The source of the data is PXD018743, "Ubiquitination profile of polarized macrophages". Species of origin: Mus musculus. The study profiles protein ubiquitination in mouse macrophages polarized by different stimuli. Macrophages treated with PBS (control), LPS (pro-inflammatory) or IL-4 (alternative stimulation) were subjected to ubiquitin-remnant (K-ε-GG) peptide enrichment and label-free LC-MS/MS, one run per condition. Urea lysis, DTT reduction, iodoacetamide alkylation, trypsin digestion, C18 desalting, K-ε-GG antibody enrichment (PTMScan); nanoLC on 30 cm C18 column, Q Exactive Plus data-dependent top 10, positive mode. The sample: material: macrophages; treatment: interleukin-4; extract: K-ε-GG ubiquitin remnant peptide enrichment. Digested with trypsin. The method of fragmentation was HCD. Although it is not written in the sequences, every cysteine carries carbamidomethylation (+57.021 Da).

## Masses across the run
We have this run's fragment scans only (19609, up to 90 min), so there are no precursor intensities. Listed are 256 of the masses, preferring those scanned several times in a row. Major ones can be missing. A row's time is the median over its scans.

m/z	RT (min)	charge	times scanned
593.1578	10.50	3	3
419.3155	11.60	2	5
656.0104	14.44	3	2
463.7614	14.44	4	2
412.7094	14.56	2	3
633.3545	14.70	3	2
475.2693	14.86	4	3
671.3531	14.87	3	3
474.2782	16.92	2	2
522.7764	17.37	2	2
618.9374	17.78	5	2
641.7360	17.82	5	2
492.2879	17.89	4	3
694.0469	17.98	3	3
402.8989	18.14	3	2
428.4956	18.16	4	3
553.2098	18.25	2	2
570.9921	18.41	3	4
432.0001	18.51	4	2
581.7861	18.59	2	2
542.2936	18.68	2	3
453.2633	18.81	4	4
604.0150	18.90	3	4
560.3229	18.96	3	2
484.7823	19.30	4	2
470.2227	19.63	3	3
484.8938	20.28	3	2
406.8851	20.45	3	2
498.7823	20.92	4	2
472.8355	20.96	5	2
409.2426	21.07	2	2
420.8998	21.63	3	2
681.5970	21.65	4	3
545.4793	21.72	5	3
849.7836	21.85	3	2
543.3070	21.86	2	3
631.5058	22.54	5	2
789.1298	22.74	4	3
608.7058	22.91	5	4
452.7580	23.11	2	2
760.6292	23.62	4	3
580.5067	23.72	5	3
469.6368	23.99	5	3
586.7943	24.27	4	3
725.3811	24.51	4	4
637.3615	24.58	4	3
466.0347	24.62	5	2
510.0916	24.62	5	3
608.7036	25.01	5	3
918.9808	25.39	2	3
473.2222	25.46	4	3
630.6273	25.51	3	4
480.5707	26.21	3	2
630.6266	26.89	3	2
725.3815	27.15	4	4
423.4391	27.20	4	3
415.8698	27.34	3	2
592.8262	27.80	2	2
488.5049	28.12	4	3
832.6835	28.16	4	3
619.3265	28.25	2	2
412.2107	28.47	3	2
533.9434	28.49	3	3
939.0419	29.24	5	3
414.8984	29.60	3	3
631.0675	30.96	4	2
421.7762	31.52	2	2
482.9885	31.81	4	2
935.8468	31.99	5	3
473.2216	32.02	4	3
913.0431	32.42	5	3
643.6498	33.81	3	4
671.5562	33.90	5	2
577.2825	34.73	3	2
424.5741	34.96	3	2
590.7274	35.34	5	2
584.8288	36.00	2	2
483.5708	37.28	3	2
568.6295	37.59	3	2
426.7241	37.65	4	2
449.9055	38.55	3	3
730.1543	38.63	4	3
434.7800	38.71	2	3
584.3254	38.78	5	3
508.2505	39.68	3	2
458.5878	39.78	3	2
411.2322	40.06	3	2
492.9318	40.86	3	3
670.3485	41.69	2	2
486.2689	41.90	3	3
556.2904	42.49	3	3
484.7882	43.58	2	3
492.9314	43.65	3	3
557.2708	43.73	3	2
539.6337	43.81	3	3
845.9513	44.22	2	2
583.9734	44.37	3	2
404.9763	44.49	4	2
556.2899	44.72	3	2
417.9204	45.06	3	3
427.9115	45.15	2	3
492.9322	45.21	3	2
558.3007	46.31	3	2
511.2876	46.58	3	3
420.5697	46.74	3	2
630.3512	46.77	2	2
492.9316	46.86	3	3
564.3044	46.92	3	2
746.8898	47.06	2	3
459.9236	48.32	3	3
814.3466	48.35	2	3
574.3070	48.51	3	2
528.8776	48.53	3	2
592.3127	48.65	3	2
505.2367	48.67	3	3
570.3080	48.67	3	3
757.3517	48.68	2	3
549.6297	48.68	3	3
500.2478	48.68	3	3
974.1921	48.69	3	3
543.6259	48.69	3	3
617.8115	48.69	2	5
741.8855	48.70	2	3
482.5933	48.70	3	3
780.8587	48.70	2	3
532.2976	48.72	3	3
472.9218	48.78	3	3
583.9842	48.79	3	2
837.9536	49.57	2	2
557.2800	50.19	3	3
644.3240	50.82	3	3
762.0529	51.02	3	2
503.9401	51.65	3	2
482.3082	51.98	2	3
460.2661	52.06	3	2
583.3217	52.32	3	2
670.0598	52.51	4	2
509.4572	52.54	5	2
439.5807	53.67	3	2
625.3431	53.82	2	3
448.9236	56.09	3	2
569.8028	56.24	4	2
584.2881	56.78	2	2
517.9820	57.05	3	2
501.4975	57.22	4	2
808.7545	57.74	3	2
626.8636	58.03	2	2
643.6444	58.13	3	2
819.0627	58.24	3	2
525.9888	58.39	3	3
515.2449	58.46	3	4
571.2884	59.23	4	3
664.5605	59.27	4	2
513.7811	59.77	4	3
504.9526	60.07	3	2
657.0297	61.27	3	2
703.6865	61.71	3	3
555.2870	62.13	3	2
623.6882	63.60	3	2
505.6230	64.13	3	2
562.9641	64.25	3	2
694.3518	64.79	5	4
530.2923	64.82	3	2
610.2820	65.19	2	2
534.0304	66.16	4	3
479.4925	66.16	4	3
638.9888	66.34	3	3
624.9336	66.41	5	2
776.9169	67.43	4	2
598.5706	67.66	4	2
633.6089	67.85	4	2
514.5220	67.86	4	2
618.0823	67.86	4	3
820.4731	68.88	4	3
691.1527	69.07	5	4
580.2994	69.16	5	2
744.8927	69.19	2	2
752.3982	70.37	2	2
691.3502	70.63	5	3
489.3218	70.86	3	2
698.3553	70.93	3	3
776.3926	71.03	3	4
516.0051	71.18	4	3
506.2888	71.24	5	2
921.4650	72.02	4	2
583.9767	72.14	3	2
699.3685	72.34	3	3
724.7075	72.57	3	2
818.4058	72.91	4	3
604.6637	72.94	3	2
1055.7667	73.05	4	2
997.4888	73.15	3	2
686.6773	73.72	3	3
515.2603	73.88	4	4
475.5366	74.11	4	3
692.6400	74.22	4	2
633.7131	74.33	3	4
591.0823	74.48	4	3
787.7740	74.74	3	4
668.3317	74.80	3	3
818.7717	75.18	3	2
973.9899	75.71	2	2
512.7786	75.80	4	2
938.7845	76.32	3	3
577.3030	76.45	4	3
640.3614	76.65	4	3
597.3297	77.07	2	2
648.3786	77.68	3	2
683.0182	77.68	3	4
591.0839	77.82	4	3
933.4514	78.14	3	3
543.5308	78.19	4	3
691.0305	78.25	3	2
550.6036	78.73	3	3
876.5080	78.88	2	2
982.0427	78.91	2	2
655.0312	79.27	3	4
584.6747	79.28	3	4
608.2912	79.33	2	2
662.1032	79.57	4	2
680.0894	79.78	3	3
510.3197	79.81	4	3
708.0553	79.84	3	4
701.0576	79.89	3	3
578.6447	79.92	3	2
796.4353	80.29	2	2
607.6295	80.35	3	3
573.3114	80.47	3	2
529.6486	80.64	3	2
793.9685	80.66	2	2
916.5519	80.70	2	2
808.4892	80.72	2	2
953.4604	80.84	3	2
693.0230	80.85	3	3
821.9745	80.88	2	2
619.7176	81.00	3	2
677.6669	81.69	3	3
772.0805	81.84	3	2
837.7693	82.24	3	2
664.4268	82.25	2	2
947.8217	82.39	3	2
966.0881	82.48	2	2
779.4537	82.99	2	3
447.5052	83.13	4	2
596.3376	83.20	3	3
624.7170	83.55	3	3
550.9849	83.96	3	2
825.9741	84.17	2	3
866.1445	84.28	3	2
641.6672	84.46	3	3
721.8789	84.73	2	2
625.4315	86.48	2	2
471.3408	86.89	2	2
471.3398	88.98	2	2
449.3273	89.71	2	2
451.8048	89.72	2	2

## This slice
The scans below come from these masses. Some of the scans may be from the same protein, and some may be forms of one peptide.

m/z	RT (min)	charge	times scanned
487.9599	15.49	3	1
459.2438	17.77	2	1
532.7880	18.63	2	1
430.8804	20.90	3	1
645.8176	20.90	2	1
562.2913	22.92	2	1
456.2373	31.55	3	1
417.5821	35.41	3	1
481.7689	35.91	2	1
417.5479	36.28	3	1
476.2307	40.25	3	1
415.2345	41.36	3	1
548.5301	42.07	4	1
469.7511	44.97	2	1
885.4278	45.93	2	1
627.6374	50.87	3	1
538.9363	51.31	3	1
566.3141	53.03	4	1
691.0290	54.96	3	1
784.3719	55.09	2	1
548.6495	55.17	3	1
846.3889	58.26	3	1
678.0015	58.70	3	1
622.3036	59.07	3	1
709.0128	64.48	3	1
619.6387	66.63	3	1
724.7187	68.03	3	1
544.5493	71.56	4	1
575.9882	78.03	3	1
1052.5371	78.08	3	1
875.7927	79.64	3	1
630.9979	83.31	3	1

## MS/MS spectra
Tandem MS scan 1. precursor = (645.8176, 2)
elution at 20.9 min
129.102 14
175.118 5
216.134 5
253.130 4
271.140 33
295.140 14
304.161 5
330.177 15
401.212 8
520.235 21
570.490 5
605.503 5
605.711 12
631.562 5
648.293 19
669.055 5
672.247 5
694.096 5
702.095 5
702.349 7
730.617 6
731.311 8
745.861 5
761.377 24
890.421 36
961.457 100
Suggested sequence: SK[+114.0429]AELQSEER
Est. probability: 0.99
Protein: N-lysine methyltransferase KMT5A (Kmt5a, Q2YDW7)
Identified fragments: 175.118 y1; 304.161 y2; 330.177 b2; 401.212 b3; 520.235 y4; 648.293 y5; 761.377 y6; 890.421 y7; 961.457 y8

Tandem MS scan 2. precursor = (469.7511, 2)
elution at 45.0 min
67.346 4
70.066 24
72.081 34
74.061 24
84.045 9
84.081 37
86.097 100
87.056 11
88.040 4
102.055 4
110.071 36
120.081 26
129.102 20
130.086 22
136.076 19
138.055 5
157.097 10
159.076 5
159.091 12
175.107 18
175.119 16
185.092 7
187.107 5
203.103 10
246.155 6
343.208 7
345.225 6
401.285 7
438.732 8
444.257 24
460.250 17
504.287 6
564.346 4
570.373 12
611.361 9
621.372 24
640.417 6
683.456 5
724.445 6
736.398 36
Suggested sequence: TTDGYLLR
Est. probability: 0.99
Protein: Small ribosomal subunit protein eS1 (Rps3a, P97351)
Identified fragments: 74.061 a1; 86.097 L/I immonium; 88.040 D immonium; 136.076 Y immonium; 175.107 a2; 175.119 y1; 185.092 b2-H2O; 203.103 b2; 401.285 y3; 564.346 y4; 621.372 y5; 736.398 y6
Likely interfering peptide: RLQVNILVKPAR (3+), giving 246.155 y2; 343.208 y3; 570.373 y5; 611.361 b5; 683.456 y6; 724.445 b6

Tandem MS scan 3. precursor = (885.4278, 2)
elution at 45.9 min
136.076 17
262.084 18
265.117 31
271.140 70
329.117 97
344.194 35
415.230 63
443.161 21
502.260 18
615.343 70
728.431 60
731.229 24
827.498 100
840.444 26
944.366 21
Suggested sequence: TK[+114.0429]ASLLVSNQNGNM[+15.9949]Y
Est. probability: 0.99
Protein: Hydroxymethylglutaryl-CoA synthase, cytoplasmic (Hmgcs1, Q8JZK9)
Identified fragments: 136.076 Y immonium; 262.084 int(NM[+15.9949]); 265.117 y2-CH4SO; 329.117 y2; 344.194 b2; 415.230 b3; 443.161 y3; 502.260 b4; 615.343 b5; 728.431 b6; 827.498 b7

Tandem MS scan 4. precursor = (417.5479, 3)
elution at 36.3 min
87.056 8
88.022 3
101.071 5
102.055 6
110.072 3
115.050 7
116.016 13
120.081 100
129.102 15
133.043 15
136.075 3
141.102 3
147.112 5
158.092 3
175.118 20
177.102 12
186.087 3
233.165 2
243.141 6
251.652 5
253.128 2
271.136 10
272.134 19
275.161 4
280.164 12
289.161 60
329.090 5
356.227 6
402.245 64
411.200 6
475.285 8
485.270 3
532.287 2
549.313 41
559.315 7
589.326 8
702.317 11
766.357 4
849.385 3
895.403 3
Suggested sequence: LK[+114.0429]EGCFINR
Est. probability: 0.99
Protein: Centromere-associated protein E (Cenpe, Q6RT24)
Identified fragments: 87.056 N immonium; 102.055 E immonium; 120.081 F immonium; 133.043 C(cam) immonium; 158.092 y1-NH3; 175.118 y1; 243.141 b3²⁺; 272.134 y2-NH3; 275.161 y4²⁺; 289.161 y2; 356.227 b2; 402.245 y3; 485.270 b3; 532.287 y4-NH3; 549.313 y4; 702.317 b5; 766.357 y6; 849.385 b6; 895.403 y7

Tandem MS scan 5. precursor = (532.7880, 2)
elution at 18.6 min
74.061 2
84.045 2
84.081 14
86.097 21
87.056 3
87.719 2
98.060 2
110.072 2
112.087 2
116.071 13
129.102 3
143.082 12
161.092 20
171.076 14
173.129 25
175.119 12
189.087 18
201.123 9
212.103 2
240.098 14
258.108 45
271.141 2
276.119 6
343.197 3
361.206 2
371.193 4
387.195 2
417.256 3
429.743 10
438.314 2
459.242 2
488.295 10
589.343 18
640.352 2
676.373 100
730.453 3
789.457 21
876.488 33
Suggested sequence: STSISTAK[+114.0429]R
Est. probability: 0.99
Protein: DNA polymerase epsilon catalytic subunit A (Pole, Q9WVF7)
Identified fragments: 74.061 T immonium; 86.097 L/I immonium; 112.087 R-NH3 immonium; 161.092 a2; 171.076 b2-H2O; 173.129 int(SI-CO); 175.119 y1; 189.087 b2; 201.123 int(SI); 258.108 b3-H2O; 276.119 b3; 371.193 b4-H2O; 417.256 y2; 429.743 y7-H2O²⁺; 488.295 y3; 589.343 y4; 676.373 y5; 789.457 y6; 876.488 y7

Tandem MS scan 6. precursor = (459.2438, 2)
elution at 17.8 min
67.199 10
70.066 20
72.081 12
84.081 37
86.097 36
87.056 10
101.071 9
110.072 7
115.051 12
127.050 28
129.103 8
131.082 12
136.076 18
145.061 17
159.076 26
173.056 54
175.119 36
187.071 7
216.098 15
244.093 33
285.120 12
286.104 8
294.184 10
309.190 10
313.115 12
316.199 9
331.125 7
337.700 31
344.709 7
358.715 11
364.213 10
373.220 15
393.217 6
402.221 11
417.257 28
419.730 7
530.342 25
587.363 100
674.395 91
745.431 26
Suggested sequence: GDASGLK[+114.0429]R
Est. probability: 0.99
Protein: Mitochondrial import receptor subunit TOM70 (Tomm70, Q9CZW5)
Identified fragments: 86.097 L/I immonium; 131.082 int(AS-CO); 145.061 a2; 159.076 int(AS); 173.056 b2; 175.119 y1; 187.071 int(DA); 216.098 a3; 244.093 b3; 294.184 y4²⁺; 313.115 b4-H2O; 331.125 b4; 337.700 y5²⁺; 364.213 y6-H2O²⁺; 373.220 y6²⁺; 417.257 y2; 530.342 y3; 587.363 y4; 674.395 y5; 745.431 y6

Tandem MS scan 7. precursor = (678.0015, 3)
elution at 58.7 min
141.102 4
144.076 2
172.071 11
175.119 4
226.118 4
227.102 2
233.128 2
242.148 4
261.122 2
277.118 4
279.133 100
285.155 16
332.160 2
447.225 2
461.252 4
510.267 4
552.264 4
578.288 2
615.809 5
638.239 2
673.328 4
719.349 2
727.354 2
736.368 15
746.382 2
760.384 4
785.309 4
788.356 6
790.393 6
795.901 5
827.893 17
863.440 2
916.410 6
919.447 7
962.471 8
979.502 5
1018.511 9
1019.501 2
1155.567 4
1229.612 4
Suggested sequence: GDFELQIAK[+114.0429]QDYYTAR
Est. probability: 0.90
Protein: HAUS augmin-like complex subunit 3 (Haus3, Q8QZX2)
Identified fragments: 175.119 y1; 510.267 y4; 673.328 y5; 727.354 y11-NH3²⁺; 788.356 y6; 916.410 y7

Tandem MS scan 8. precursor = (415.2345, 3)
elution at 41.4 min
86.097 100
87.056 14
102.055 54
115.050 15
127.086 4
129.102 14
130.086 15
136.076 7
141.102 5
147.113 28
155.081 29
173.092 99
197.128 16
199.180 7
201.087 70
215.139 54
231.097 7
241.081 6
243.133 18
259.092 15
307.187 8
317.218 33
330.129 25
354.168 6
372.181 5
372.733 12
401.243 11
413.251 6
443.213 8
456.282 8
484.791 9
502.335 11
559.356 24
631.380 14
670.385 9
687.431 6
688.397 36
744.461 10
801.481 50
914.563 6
Suggested sequence: AEEILEK[+114.0429]GLK
Est. probability: 0.99
Protein: Large ribosomal subunit protein uL5 (Rpl11, Q9CXW4)
Identified fragments: 86.097 L/I immonium; 102.055 E immonium; 129.102 y1-H2O; 130.086 y1-NH3; 147.113 y1; 173.092 a2; 201.087 b2; 215.139 int(EI-CO); 231.097 int(EE-CO); 241.081 int(EE-H2O); 243.133 int(EI); 259.092 int(EE); 317.218 y3; 330.129 b3; 401.243 y6²⁺; 413.251 int(K[+114.0429]GL); 443.213 b4; 559.356 y4; 670.385 y5-H2O; 688.397 y5; 801.481 y6; 914.563 y7

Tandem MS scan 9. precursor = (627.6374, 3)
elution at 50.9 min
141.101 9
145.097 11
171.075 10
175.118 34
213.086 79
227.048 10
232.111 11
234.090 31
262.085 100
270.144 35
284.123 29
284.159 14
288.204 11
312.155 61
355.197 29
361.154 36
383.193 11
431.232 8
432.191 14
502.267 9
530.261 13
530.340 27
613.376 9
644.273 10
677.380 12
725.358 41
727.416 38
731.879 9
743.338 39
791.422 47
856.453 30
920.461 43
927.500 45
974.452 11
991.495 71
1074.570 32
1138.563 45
Suggested sequence: TCVAPDVFAENM[+15.9949]K[+114.0429]LR
Est. probability: 0.99
Protein: Hydroxymethylglutaryl-CoA synthase, cytoplasmic (Hmgcs1, Q8JZK9)
Identified fragments: 175.118 y1; 213.086 int(PD); 234.090 a2; 262.085 b2; 284.123 int(APD); 288.204 y2; 312.155 int(PDV); 361.154 b3; 383.193 int(VAPD); 432.191 b4; 530.261 int(PDVFA); 530.340 y3; 613.376 y4-CH4SO; 644.273 b6; 677.380 y4; 725.358 y11²⁺; 727.416 y5-CH4SO; 743.338 b7; 791.422 y5; 920.461 y6; 927.500 y7-CH4SO; 991.495 y7; 1074.570 y8-CH4SO; 1138.563 y8

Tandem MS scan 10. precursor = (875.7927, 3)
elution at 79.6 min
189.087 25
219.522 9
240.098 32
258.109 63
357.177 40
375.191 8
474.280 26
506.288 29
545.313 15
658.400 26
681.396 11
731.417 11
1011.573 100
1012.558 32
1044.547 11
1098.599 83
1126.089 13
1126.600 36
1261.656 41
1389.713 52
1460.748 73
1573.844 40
Suggested sequence: TSSVYGSLASVLAQYSPQQLAGK[+114.0429]R
Est. probability: 0.99
Protein: Hydroxymethylglutaryl-CoA synthase, cytoplasmic (Hmgcs1, Q8JZK9)
Identified fragments: 189.087 b2; 258.109 b3-H2O; 357.177 b4-H2O; 375.191 b4; 474.280 y3; 506.288 y8²⁺; 545.313 y4; 658.400 y5; 1011.573 y8; 1044.547 y19²⁺; 1098.599 y9; 1126.089 y20²⁺; 1261.656 y10; 1389.713 y11; 1460.748 y12; 1573.844 y13

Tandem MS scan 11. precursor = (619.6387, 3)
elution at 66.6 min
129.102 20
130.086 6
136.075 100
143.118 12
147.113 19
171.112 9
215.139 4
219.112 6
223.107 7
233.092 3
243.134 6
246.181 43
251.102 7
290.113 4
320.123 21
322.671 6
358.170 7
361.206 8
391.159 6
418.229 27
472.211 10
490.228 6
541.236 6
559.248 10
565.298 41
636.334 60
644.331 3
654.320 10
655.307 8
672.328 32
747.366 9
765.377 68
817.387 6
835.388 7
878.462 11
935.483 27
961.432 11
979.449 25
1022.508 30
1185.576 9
Suggested sequence: DK[+114.0429]NSIYSGLEAFGDVK
Est. probability: 0.99
Protein: Hydroxymethylglutaryl-CoA synthase, cytoplasmic (Hmgcs1, Q8JZK9)
Identified fragments: 129.102 y1-H2O; 130.086 y1-NH3; 136.075 Y immonium; 143.118 int(GL-CO); 147.113 y1; 171.112 int(GL); 215.139 int(LE-CO); 219.112 int(AF); 223.107 int(YS-CO); 233.092 int(YS-H2O); 243.134 int(LE); 246.181 y2; 251.102 int(YS); 320.123 int(FGD); 358.170 b2; 361.206 y3; 391.159 int(AFGD); 418.229 y4; 472.211 b3; 490.228 b8²⁺; 541.236 b4-H2O; 559.248 b4; 565.298 y5; 636.334 y6; 644.331 a5; 654.320 b5-H2O; 655.307 b5-NH3; 672.328 b5; 747.366 y7-H2O; 765.377 y7; 817.387 b6-H2O; 835.388 b6; 878.462 y8; 935.483 y9; 961.432 b8-H2O; 979.449 b8; 1022.508 y10; 1185.576 y11

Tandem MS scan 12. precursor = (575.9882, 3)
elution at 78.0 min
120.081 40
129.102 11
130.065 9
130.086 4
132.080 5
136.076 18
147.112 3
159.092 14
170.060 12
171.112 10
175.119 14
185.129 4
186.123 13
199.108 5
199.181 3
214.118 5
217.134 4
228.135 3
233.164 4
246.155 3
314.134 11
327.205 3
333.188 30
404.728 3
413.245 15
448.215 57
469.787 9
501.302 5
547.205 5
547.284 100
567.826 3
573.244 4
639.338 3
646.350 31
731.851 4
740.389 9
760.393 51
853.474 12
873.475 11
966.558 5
Suggested sequence: TPDLK[+114.0429]ALLNVVDSAR
Est. probability: 0.99
Protein: 5'-3' exonuclease PLD3 (Pld3, O35405)
Identified fragments: 171.112 a2; 175.119 y1; 185.129 int(AL); 186.123 int(NV-CO); 199.108 b2; 214.118 int(NV); 228.135 int(LN); 246.155 y2; 314.134 b3; 333.188 y3; 448.215 y4; 547.284 y5; 646.350 y6; 740.389 b6; 760.393 y7; 853.474 b7; 873.475 y8; 966.558 b8

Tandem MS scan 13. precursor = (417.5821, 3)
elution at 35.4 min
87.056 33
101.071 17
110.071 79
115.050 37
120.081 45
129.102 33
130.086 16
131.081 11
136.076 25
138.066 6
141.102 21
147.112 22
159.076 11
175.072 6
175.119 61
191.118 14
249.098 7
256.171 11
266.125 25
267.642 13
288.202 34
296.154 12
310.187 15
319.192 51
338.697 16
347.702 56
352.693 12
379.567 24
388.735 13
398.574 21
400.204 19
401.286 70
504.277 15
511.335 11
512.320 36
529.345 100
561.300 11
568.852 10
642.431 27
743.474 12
Suggested sequence: HQK[+114.0429]TLQLLR
Est. probability: 0.99
Protein: Signal transducer and activator of transcription 5A (Stat5a, P42230) (or a close relative)
Identified fragments: 101.071 Q immonium; 110.071 H immonium; 175.119 y1; 249.098 b2-NH3; 266.125 b2; 288.202 y2; 296.154 b4-H2O²⁺; 352.693 b5-H2O²⁺; 401.286 y3; 511.335 y4-H2O; 512.320 y4-NH3; 529.345 y4; 642.431 y5; 743.474 y6

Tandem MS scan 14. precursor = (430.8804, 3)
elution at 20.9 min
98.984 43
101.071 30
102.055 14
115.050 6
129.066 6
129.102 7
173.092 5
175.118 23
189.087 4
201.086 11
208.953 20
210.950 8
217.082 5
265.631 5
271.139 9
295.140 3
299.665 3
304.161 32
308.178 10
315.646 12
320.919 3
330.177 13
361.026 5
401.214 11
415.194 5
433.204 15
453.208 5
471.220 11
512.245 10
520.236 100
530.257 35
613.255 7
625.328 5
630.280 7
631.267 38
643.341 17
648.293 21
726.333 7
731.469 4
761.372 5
The same neutral mass as scan 1, at another charge and at about the same time. The peaks in common include scan 1's b2, b3, y1, y2, y4, y5 and y6.
Suggested sequence: SK[+114.0429]AELQSEER
Est. probability: 0.99
Protein: N-lysine methyltransferase KMT5A (Kmt5a, Q2YDW7)
Identified fragments: 101.071 Q immonium; 102.055 E immonium; 173.092 int(AE-CO); 175.118 y1; 189.087 int(SE-CO); 201.086 int(AE); 217.082 int(SE); 265.631 b4²⁺; 304.161 y2; 315.646 y5-H2O²⁺; 330.177 b2; 401.214 b3; 415.194 y3-H2O; 433.204 y3; 512.245 b4-H2O; 520.236 y4; 530.257 b4; 625.328 b5-H2O; 630.280 y5-H2O; 631.267 y5-NH3; 643.341 b5; 648.293 y5; 761.372 y6

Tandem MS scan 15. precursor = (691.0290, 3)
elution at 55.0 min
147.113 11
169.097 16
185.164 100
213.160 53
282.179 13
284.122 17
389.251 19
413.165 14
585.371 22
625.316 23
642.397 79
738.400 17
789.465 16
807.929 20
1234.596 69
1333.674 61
Suggested sequence: VLEDPAIVSDENFGPVK[+114.0429]K
Est. probability: 0.99
Protein: NAD kinase (Nadk, P58058)
Identified fragments: 147.113 y1; 169.097 int(PA); 185.164 a2; 213.160 b2; 282.179 int(PAI); 284.122 int(DPA); 389.251 y2; 413.165 int(EDPA); 585.371 y4; 625.316 b6; 642.397 y5; 738.400 b7; 789.465 y6; 807.929 y14²⁺; 1234.596 y10; 1333.674 y11

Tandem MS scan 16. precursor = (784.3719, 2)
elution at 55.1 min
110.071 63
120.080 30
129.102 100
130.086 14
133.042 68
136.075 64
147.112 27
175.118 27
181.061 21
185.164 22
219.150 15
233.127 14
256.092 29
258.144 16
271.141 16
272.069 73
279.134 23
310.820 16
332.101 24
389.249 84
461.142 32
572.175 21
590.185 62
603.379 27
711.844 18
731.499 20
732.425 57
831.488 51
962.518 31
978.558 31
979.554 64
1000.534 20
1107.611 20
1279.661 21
Suggested sequence: [+42.0106]-SCGNEFVETLK[+114.0429]K
Est. probability: 0.99
Protein: HAUS augmin-like complex subunit 3 (Haus3, Q8QZX2)
Identified fragments: 120.080 F immonium; 129.102 y1-H2O; 130.086 y1-NH3; 133.042 C(cam) immonium; 147.112 y1; 272.069 b2-H2O; 332.101 int(CGN); 389.249 y2; 461.142 b4; 572.175 b5-H2O; 590.185 b5; 603.379 y4; 732.425 y5; 831.488 y6; 978.558 y7

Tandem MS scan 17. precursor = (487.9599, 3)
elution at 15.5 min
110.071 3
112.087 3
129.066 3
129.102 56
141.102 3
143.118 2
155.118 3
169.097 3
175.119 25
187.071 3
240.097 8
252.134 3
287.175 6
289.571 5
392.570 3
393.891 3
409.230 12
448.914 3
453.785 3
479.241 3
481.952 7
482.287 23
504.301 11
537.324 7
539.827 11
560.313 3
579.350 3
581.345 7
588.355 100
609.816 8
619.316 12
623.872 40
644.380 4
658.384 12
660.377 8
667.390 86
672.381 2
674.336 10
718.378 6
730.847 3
Suggested sequence: not identified

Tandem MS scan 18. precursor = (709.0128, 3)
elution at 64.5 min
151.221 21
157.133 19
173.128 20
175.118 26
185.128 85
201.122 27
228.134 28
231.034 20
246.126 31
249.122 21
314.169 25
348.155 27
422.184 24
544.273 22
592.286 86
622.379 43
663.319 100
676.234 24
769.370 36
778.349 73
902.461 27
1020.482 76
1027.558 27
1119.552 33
Suggested sequence: LAEFLGDQMVK[+114.0429]DAGLSCR selected as M+1
Est. probability: 0.99
Protein: DNA polymerase epsilon catalytic subunit A (Pole, Q9WVF7)
Identified fragments: 157.133 a2; 173.128 int(LS-CO); 175.118 y1; 185.128 b2; 201.122 int(LS); 314.169 b3; 348.155 int(AEF); 422.184 y3; 592.286 y5; 663.319 y6; 778.349 y7; 1020.482 y8; 1119.552 y9

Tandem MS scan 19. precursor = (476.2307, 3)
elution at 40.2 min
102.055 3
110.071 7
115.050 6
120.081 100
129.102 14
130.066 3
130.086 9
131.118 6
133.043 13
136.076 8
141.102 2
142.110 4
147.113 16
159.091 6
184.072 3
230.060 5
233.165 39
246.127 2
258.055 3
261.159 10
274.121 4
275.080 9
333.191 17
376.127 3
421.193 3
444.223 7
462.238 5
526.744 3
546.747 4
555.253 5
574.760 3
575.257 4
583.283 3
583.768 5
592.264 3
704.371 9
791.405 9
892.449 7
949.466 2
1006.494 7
Suggested sequence: FLCNTSK[+114.0429]EWK
Est. probability: 0.99
Protein: Phosphatidylglycerophosphatase and protein-tyrosine phosphatase 1 (Ptpmt1, Q66GT5)
Identified fragments: 102.055 E immonium; 120.081 F immonium; 129.102 y1-H2O; 130.086 y1-NH3; 133.043 C(cam) immonium; 147.113 y1; 159.091 W immonium; 233.165 a2; 246.127 int(LC-CO); 261.159 b2; 274.121 int(LC); 275.080 int(CN); 333.191 y2; 376.127 int(CNT); 421.193 b3; 444.223 y3-H2O; 462.238 y3; 574.760 y8-H2O²⁺; 575.257 y8-NH3²⁺; 583.768 y8²⁺; 704.371 y4; 791.405 y5; 892.449 y6; 1006.494 y7

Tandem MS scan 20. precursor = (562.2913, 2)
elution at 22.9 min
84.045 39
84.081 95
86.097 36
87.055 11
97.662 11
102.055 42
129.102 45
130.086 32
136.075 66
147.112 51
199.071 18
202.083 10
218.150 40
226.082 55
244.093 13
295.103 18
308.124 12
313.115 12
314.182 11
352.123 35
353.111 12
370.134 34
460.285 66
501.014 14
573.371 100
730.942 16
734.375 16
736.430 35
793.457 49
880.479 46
Suggested sequence: ENSGYLK[+114.0429]AK
Est. probability: 0.99
Protein: Mitochondrial import receptor subunit TOM70 (Tomm70, Q9CZW5)
Identified fragments: 84.045 E-H2O immonium; 84.081 K-NH3 immonium; 86.097 L/I immonium; 87.055 N immonium; 102.055 a1; 129.102 y1-H2O; 130.086 y1-NH3; 136.075 Y immonium; 147.112 y1; 202.083 int(NS); 218.150 y2; 226.082 b2-H2O; 244.093 b2; 308.124 int(SGY); 313.115 b3-H2O; 314.182 int(K[+114.0429]A); 370.134 b4-H2O; 460.285 y3; 573.371 y4; 736.430 y5; 793.457 y6; 880.479 y7

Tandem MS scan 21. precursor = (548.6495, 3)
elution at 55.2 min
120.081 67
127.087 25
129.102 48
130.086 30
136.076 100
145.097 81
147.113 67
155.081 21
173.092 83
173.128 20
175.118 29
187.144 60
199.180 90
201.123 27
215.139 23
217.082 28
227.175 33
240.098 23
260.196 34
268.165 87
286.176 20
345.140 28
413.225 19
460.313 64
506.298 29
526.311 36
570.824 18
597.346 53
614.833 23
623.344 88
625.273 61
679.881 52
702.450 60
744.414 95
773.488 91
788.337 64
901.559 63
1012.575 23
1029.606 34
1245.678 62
Suggested sequence: ATIISEQQAK[+114.0429]SLLK
Est. probability: 0.99
Protein: Signal transducer and activator of transcription 5A (Stat5a, P42230) (or a close relative)
Identified fragments: 129.102 y1-H2O; 130.086 y1-NH3; 145.097 a2; 147.113 y1; 155.081 b2-H2O; 173.092 b2; 173.128 int(IS-CO); 187.144 y3²⁺; 199.180 int(II-CO); 201.123 int(IS); 215.139 int(TI); 217.082 int(SE); 227.175 int(II); 260.196 y2; 268.165 b3-H2O; 286.176 b3; 345.140 int(SEQ); 460.313 y4; 506.298 y8-H2O²⁺; 570.824 y9-H2O²⁺; 614.833 y10-NH3²⁺; 623.344 y10²⁺; 679.881 y11²⁺; 702.450 y5; 773.488 y6; 1012.575 y8-NH3; 1029.606 y8; 1245.678 y10

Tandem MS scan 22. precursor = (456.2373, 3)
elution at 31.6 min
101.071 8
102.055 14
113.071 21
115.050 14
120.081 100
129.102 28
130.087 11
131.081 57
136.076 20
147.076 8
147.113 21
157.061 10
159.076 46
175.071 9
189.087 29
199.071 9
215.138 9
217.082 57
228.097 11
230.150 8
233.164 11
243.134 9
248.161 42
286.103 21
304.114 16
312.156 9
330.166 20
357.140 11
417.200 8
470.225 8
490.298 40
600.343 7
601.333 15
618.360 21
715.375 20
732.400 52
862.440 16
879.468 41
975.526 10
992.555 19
Suggested sequence: ASSELFNQK[+114.0429]TK
Est. probability: 0.99
Protein: Hydroxymethylglutaryl-CoA synthase, cytoplasmic (Hmgcs1, Q8JZK9)
Identified fragments: 101.071 Q immonium; 102.055 E immonium; 120.081 F immonium; 129.102 y1-H2O; 130.087 y1-NH3; 131.081 a2; 147.076 int(SS-CO); 147.113 y1; 157.061 int(SS-H2O); 159.076 b2; 175.071 int(SS); 189.087 int(SE-CO); 199.071 int(SE-H2O); 215.138 int(EL-CO); 217.082 int(SE); 228.097 b3-H2O; 230.150 y2-H2O; 243.134 int(EL); 248.161 y2; 286.103 int(SSE-H2O); 304.114 int(SSE); 312.156 int(SEL-H2O); 330.166 int(SEL); 357.140 b4-H2O; 417.200 int(SSEL); 470.225 b5-H2O; 490.298 y3; 600.343 y4-H2O; 601.333 y4-NH3; 618.360 y4; 715.375 y5-NH3; 732.400 y5; 862.440 y6-NH3; 879.468 y6; 975.526 y7-NH3; 992.555 y7

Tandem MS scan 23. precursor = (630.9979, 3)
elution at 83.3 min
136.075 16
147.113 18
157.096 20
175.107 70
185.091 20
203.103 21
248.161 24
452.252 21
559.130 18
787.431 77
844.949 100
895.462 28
Suggested sequence: TTDGYLLRLFCVGFTK
Est. probability: 0.90
Protein: Small ribosomal subunit protein eS1 (Rps3a, P97351)
Identified fragments: 136.075 Y immonium; 147.113 y1; 157.096 int(VG); 175.107 a2; 185.091 b2-H2O; 203.103 b2; 248.161 y2; 452.252 y4; 787.431 y13²⁺; 844.949 y14²⁺; 895.462 y15²⁺

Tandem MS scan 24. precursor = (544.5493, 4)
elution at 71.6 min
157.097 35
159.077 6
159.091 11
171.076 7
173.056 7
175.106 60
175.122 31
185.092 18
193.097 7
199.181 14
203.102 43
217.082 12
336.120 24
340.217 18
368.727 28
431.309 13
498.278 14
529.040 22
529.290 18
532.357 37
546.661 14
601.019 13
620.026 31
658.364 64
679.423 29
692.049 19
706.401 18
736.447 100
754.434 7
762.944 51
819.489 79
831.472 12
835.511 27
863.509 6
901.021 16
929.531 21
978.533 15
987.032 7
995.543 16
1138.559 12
Against scan 23, the neutral mass is about 284.20 Da heavier. The peaks in common include that scan's b2. Shifted by that mass, divided by the ion's charge: scan 23's y1 to 431.309 (y3 here), y2 to 532.357 (y4 here), y4 to 736.447 (y6 here), y13²⁺ to 929.531 (y15²⁺ here), y14²⁺ to 987.032 (y16²⁺ here).
Suggested sequence: TTDGYLLRLFCVGFTKKR
Est. probability: 0.99
Protein: Small ribosomal subunit protein eS1 (Rps3a, P97351)
Identified fragments: 157.097 int(VG); 173.056 int(DG); 175.106 a2; 175.122 y1; 185.092 b2-H2O; 203.102 b2; 217.082 int(TD); 336.120 int(DGY); 340.217 y5²⁺; 368.727 y6²⁺; 431.309 y3; 498.278 y8²⁺; 532.357 y4; 546.661 y13³⁺; 601.019 y14³⁺; 620.026 y15³⁺; 658.364 y16³⁺; 679.423 y5; 692.049 y17³⁺; 706.401 y11²⁺; 736.447 y6; 754.434 y12-NH3²⁺; 762.944 y12²⁺; 819.489 y13²⁺; 835.511 y7; 901.021 y14²⁺; 929.531 y15²⁺; 987.032 y16²⁺; 995.543 y8

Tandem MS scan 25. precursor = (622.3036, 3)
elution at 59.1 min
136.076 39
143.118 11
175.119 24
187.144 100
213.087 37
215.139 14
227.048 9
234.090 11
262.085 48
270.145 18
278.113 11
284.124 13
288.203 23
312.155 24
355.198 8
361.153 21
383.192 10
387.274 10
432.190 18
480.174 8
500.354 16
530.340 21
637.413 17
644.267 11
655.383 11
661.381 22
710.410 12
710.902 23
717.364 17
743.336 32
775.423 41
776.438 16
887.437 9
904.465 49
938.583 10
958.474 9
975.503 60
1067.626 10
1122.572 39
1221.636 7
Against scan 9, the neutral mass is about 16.00 Da lighter. The peaks in common include scan 9's b2, b3, b4, b6, b7, y1, y2 and y3. Shifted by that mass: that scan's y4 to 661.381, y5 to 775.423, y6 to 904.465, y7 to 975.503, y8 to 1122.572.
Suggested sequence: TCVAPDVFAENMK[+114.0429]LR
Est. probability: 0.99
Protein: Hydroxymethylglutaryl-CoA synthase, cytoplasmic (Hmgcs1, Q8JZK9)
Identified fragments: 175.119 y1; 213.087 int(PD); 234.090 a2; 262.085 b2; 284.124 int(APD); 288.203 y2; 312.155 int(PDV); 361.153 b3; 383.192 int(VAPD); 432.190 b4; 530.340 y3; 644.267 b6; 661.381 y4; 717.364 y11²⁺; 743.336 b7; 775.423 y5; 887.437 y6-NH3; 904.465 y6; 958.474 y7-NH3; 975.503 y7; 1122.572 y8; 1221.636 y9

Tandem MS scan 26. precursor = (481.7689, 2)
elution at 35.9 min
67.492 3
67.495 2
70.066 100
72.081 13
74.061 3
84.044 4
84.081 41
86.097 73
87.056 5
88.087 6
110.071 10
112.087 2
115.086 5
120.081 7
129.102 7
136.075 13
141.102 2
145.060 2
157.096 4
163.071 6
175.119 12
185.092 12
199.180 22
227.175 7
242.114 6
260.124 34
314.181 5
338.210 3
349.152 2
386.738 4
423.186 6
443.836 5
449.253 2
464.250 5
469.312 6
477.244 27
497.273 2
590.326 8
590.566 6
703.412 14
Suggested sequence: ILK[+114.0429]AYPSG
Est. probability: 0.99
Protein: Peptidyl-prolyl cis-trans isomerase-like 1 (Ppil1, Q9D0W5)
Identified fragments: 70.066 P immonium; 86.097 L/I immonium; 136.075 Y immonium; 145.060 y2-H2O; 157.096 int(PS-CO); 163.071 y2; 185.092 int(PS); 199.180 a2; 227.175 b2; 242.114 y3-H2O; 260.124 y3; 314.181 int(K[+114.0429]A); 423.186 y4; 469.312 b3; 477.244 int(K[+114.0429]AY); 590.326 int(LK[+114.0429]AY); 703.412 b5

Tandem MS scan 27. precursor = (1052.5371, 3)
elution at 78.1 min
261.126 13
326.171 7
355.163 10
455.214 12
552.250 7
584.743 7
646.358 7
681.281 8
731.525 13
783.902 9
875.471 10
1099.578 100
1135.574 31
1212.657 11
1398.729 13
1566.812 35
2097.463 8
Suggested sequence: LM[+15.9949]YQELK[+114.0429]VPVEEPAGELPLNEIEAWK
Est. probability: 0.90
Protein: 5'-3' exonuclease PLD3 (Pld3, O35405)
Identified fragments: 261.126 b2; 326.171 int(PVE); 355.163 int(EPAG); 455.214 int(PVEE); 552.250 b4; 646.358 y5; 681.281 b5; 783.902 y14²⁺; 1099.578 y9; 1135.574 b8; 1212.657 y10; 1398.729 y12; 1566.812 y14

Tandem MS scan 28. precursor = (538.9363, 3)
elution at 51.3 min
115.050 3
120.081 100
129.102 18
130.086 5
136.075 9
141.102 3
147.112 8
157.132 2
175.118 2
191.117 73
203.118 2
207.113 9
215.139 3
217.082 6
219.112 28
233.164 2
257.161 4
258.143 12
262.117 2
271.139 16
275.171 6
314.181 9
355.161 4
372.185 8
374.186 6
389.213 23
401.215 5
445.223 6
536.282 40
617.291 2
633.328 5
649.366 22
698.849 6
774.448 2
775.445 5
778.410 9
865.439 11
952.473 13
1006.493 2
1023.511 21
Suggested sequence: AFMK[+114.0429]ASSELFNQK
Est. probability: 0.99
Protein: Hydroxymethylglutaryl-CoA synthase, cytoplasmic (Hmgcs1, Q8JZK9)
Identified fragments: 120.081 F immonium; 129.102 y1-H2O; 130.086 y1-NH3; 147.112 y1; 191.117 a2; 217.082 int(SE); 219.112 b2; 257.161 y2-H2O; 258.143 y2-NH3; 262.117 int(FN); 275.171 y2; 314.181 int(K[+114.0429]A); 372.185 y3-NH3; 374.186 int(MK[+114.0429]); 389.213 y3; 401.215 int(K[+114.0429]AS); 445.223 int(MK[+114.0429]A); 536.282 y4; 633.328 y10²⁺; 649.366 y5; 698.849 y11²⁺; 778.410 y6; 865.439 y7; 952.473 y8; 1006.493 y9-NH3; 1023.511 y9

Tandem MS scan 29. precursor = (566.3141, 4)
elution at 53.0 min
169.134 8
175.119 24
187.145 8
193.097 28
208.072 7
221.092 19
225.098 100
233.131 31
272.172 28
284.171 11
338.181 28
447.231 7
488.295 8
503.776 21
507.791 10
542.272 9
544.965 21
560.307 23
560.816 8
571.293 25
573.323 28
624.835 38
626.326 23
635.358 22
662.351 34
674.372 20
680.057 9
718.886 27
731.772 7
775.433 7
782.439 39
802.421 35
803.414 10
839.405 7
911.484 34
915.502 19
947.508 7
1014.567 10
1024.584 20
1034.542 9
Suggested sequence: SHISIRPSQLEVLK[+114.0429]EFHK
Est. probability: 0.90
Protein: Phosphatidylglycerophosphatase and protein-tyrosine phosphatase 1 (Ptpmt1, Q66GT5)
Identified fragments: 225.098 b2; 284.171 y2; 338.181 b3; 503.776 b9²⁺; 507.791 y7²⁺; 542.272 y4-H2O; 560.307 b10²⁺; 624.835 b11²⁺; 674.372 b12²⁺; 680.057 y16³⁺; 802.421 y5; 915.502 y6; 1014.567 y7

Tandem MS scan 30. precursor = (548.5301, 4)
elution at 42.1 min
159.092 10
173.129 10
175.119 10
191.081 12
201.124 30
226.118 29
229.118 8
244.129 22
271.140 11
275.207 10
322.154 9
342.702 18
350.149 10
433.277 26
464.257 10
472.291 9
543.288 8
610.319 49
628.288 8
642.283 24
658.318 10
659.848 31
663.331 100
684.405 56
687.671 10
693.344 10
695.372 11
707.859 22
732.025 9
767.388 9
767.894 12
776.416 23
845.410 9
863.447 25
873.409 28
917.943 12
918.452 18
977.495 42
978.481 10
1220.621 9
Suggested sequence: IDKWDGSAVK[+114.0429]NSLDDSAKK
Est. probability: 0.99
Protein: Signal peptidase complex subunit 2 (Spcs2, Q9CYN2)
Identified fragments: 159.092 W immonium; 201.124 a2; 229.118 b2; 244.129 int(DK); 275.207 y2; 433.277 y4; 543.288 b4; 610.319 y10²⁺; 658.318 b5; 659.848 y11²⁺; 663.331 y6; 693.344 y18³⁺; 695.372 y12²⁺; 767.388 y14²⁺; 767.894 y14²⁺+i; 776.416 y7; 845.410 a8; 863.447 y8; 873.409 b8; 917.943 y16²⁺; 918.452 y16²⁺+i; 977.495 y9

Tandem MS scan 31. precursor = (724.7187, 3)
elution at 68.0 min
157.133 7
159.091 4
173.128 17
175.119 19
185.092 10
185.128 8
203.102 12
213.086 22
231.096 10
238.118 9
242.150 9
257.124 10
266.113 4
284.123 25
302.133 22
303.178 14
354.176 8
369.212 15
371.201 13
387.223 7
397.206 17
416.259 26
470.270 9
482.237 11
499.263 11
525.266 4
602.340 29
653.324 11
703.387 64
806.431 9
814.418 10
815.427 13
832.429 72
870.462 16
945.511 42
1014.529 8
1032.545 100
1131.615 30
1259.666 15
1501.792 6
Suggested sequence: ETALQQK[+114.0429]QVSLETWLQR
Est. probability: 0.99
Protein: Signal transducer and activator of transcription 5A (Stat5a, P42230) (or a close relative)
Identified fragments: 157.133 int(AL-CO); 159.091 W immonium; 175.119 y1; 185.128 int(AL); 203.102 a2; 213.086 b2-H2O; 231.096 b2; 242.150 int(LQ); 257.124 int(QQ); 284.123 b3-H2O; 302.133 b3; 303.178 y2; 371.201 int(QK[+114.0429]); 397.206 b4-H2O; 416.259 y3; 470.270 int(K[+114.0429]QV); 499.263 int(QQK[+114.0429]); 525.266 b5-H2O; 602.340 y4; 653.324 b6-H2O; 703.387 y5; 806.431 y12-H2O²⁺; 814.418 y6-H2O; 815.427 y12²⁺; 832.429 y6; 870.462 y13-H2O²⁺; 945.511 y7; 1014.529 y8-H2O; 1032.545 y8; 1131.615 y9; 1259.666 y10; 1501.792 y11

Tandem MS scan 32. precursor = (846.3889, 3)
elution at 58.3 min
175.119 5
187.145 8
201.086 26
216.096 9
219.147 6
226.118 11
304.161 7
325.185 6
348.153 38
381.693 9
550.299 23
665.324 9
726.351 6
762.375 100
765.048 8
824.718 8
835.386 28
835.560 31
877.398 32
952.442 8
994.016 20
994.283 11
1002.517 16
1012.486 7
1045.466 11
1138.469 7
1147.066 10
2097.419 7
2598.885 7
Suggested sequence: no reliable match

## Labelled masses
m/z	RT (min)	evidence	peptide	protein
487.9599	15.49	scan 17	unlabelled	-
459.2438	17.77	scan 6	GDASGLK[+114.0429]R	Tomm70
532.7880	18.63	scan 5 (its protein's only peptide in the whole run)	STSISTAK[+114.0429]R	Pole (rests on one peptide)
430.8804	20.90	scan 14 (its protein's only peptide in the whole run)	SK[+114.0429]AELQSEER	Kmt5a (rests on one peptide)
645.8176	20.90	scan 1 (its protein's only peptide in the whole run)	SK[+114.0429]AELQSEER	Kmt5a (rests on one peptide)
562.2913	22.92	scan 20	ENSGYLK[+114.0429]AK	Tomm70
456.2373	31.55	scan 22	ASSELFNQK[+114.0429]TK	Hmgcs1
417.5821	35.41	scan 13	HQK[+114.0429]TLQLLR	Stat5a (or a close relative)
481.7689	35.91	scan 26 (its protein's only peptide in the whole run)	ILK[+114.0429]AYPSG	Ppil1 (rests on one peptide)
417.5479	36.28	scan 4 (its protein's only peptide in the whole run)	LK[+114.0429]EGCFINR	Cenpe (rests on one peptide)
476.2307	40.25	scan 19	FLCNTSK[+114.0429]EWK	Ptpmt1
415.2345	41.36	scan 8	AEEILEK[+114.0429]GLK	Rpl11
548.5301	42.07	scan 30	IDKWDGSAVK[+114.0429]NSLDDSAKK	Spcs2
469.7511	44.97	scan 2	TTDGYLLR	Rps3a
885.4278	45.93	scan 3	TK[+114.0429]ASLLVSNQNGNM[+15.9949]Y	Hmgcs1
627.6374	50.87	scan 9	TCVAPDVFAENM[+15.9949]K[+114.0429]LR	Hmgcs1
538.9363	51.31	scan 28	AFMK[+114.0429]ASSELFNQK	Hmgcs1
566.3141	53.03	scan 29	SHISIRPSQLEVLK[+114.0429]EFHK	Ptpmt1
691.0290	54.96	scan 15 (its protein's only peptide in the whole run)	VLEDPAIVSDENFGPVK[+114.0429]K	Nadk (rests on one peptide)
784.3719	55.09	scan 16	[+42.0106]-SCGNEFVETLK[+114.0429]K	Haus3
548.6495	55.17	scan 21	ATIISEQQAK[+114.0429]SLLK	Stat5a (or a close relative)
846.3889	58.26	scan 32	unlabelled	-
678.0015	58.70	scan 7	GDFELQIAK[+114.0429]QDYYTAR	Haus3
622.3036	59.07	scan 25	TCVAPDVFAENMK[+114.0429]LR	Hmgcs1
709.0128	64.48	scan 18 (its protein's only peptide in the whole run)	LAEFLGDQMVK[+114.0429]DAGLSCR selected as M+1	Pole (rests on one peptide)
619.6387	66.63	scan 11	DK[+114.0429]NSIYSGLEAFGDVK	Hmgcs1
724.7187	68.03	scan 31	ETALQQK[+114.0429]QVSLETWLQR	Stat5a (or a close relative)
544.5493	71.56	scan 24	TTDGYLLRLFCVGFTKKR	Rps3a
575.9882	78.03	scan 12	TPDLK[+114.0429]ALLNVVDSAR	Pld3
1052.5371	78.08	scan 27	LM[+15.9949]YQELK[+114.0429]VPVEEPAGELPLNEIEAWK	Pld3
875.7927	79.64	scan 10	TSSVYGSLASVLAQYSPQQLAGK[+114.0429]R	Hmgcs1
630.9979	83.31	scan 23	TTDGYLLRLFCVGFTK	Rps3a

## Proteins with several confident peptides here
- Scans 2, 23 and 24: 3 peptides of Small ribosomal subunit protein eS1 (Rps3a, P97351). These scans cover residues 129-146 of its 264 residues.
- Scans 3, 9, 10, 11, 22, 25 and 28: 6 peptides of Hydroxymethylglutaryl-CoA synthase, cytoplasmic (Hmgcs1, Q8JZK9). These scans cover residues 290-305, 318-369 and 416-430 of its 520 residues.
- Scans 5 and 18: 2 peptides of DNA polymerase epsilon catalytic subunit A (Pole, Q9WVF7). These scans cover residues 1051-1077 of its 2283 residues.
- Scans 6 and 20: 2 peptides of Mitochondrial import receptor subunit TOM70 (Tomm70, Q9CZW5). These scans cover residues 75-82 and 297-305 of its 611 residues.
- Scans 7 and 16: 2 peptides of HAUS augmin-like complex subunit 3 (Haus3, Q8QZX2). These scans cover residues 2-13 and 354-369 of its 570 residues.
- Scans 12 and 27: 2 peptides of 5'-3' exonuclease PLD3 (Pld3, O35405). These scans cover residues 5-30 and 303-317 of its 488 residues.
- Scans 13, 21 and 31: 3 peptides of Signal transducer and activator of transcription 5A (Stat5a, P42230). These scans cover residues 201-217, 233-241 and 371-384 of its 793 residues. Each could also come from a close relative.
- Scans 19 and 29: 2 peptides of Phosphatidylglycerophosphatase and protein-tyrosine phosphatase 1 (Ptpmt1, Q66GT5). These scans cover residues 79-88 and 167-184 of its 193 residues.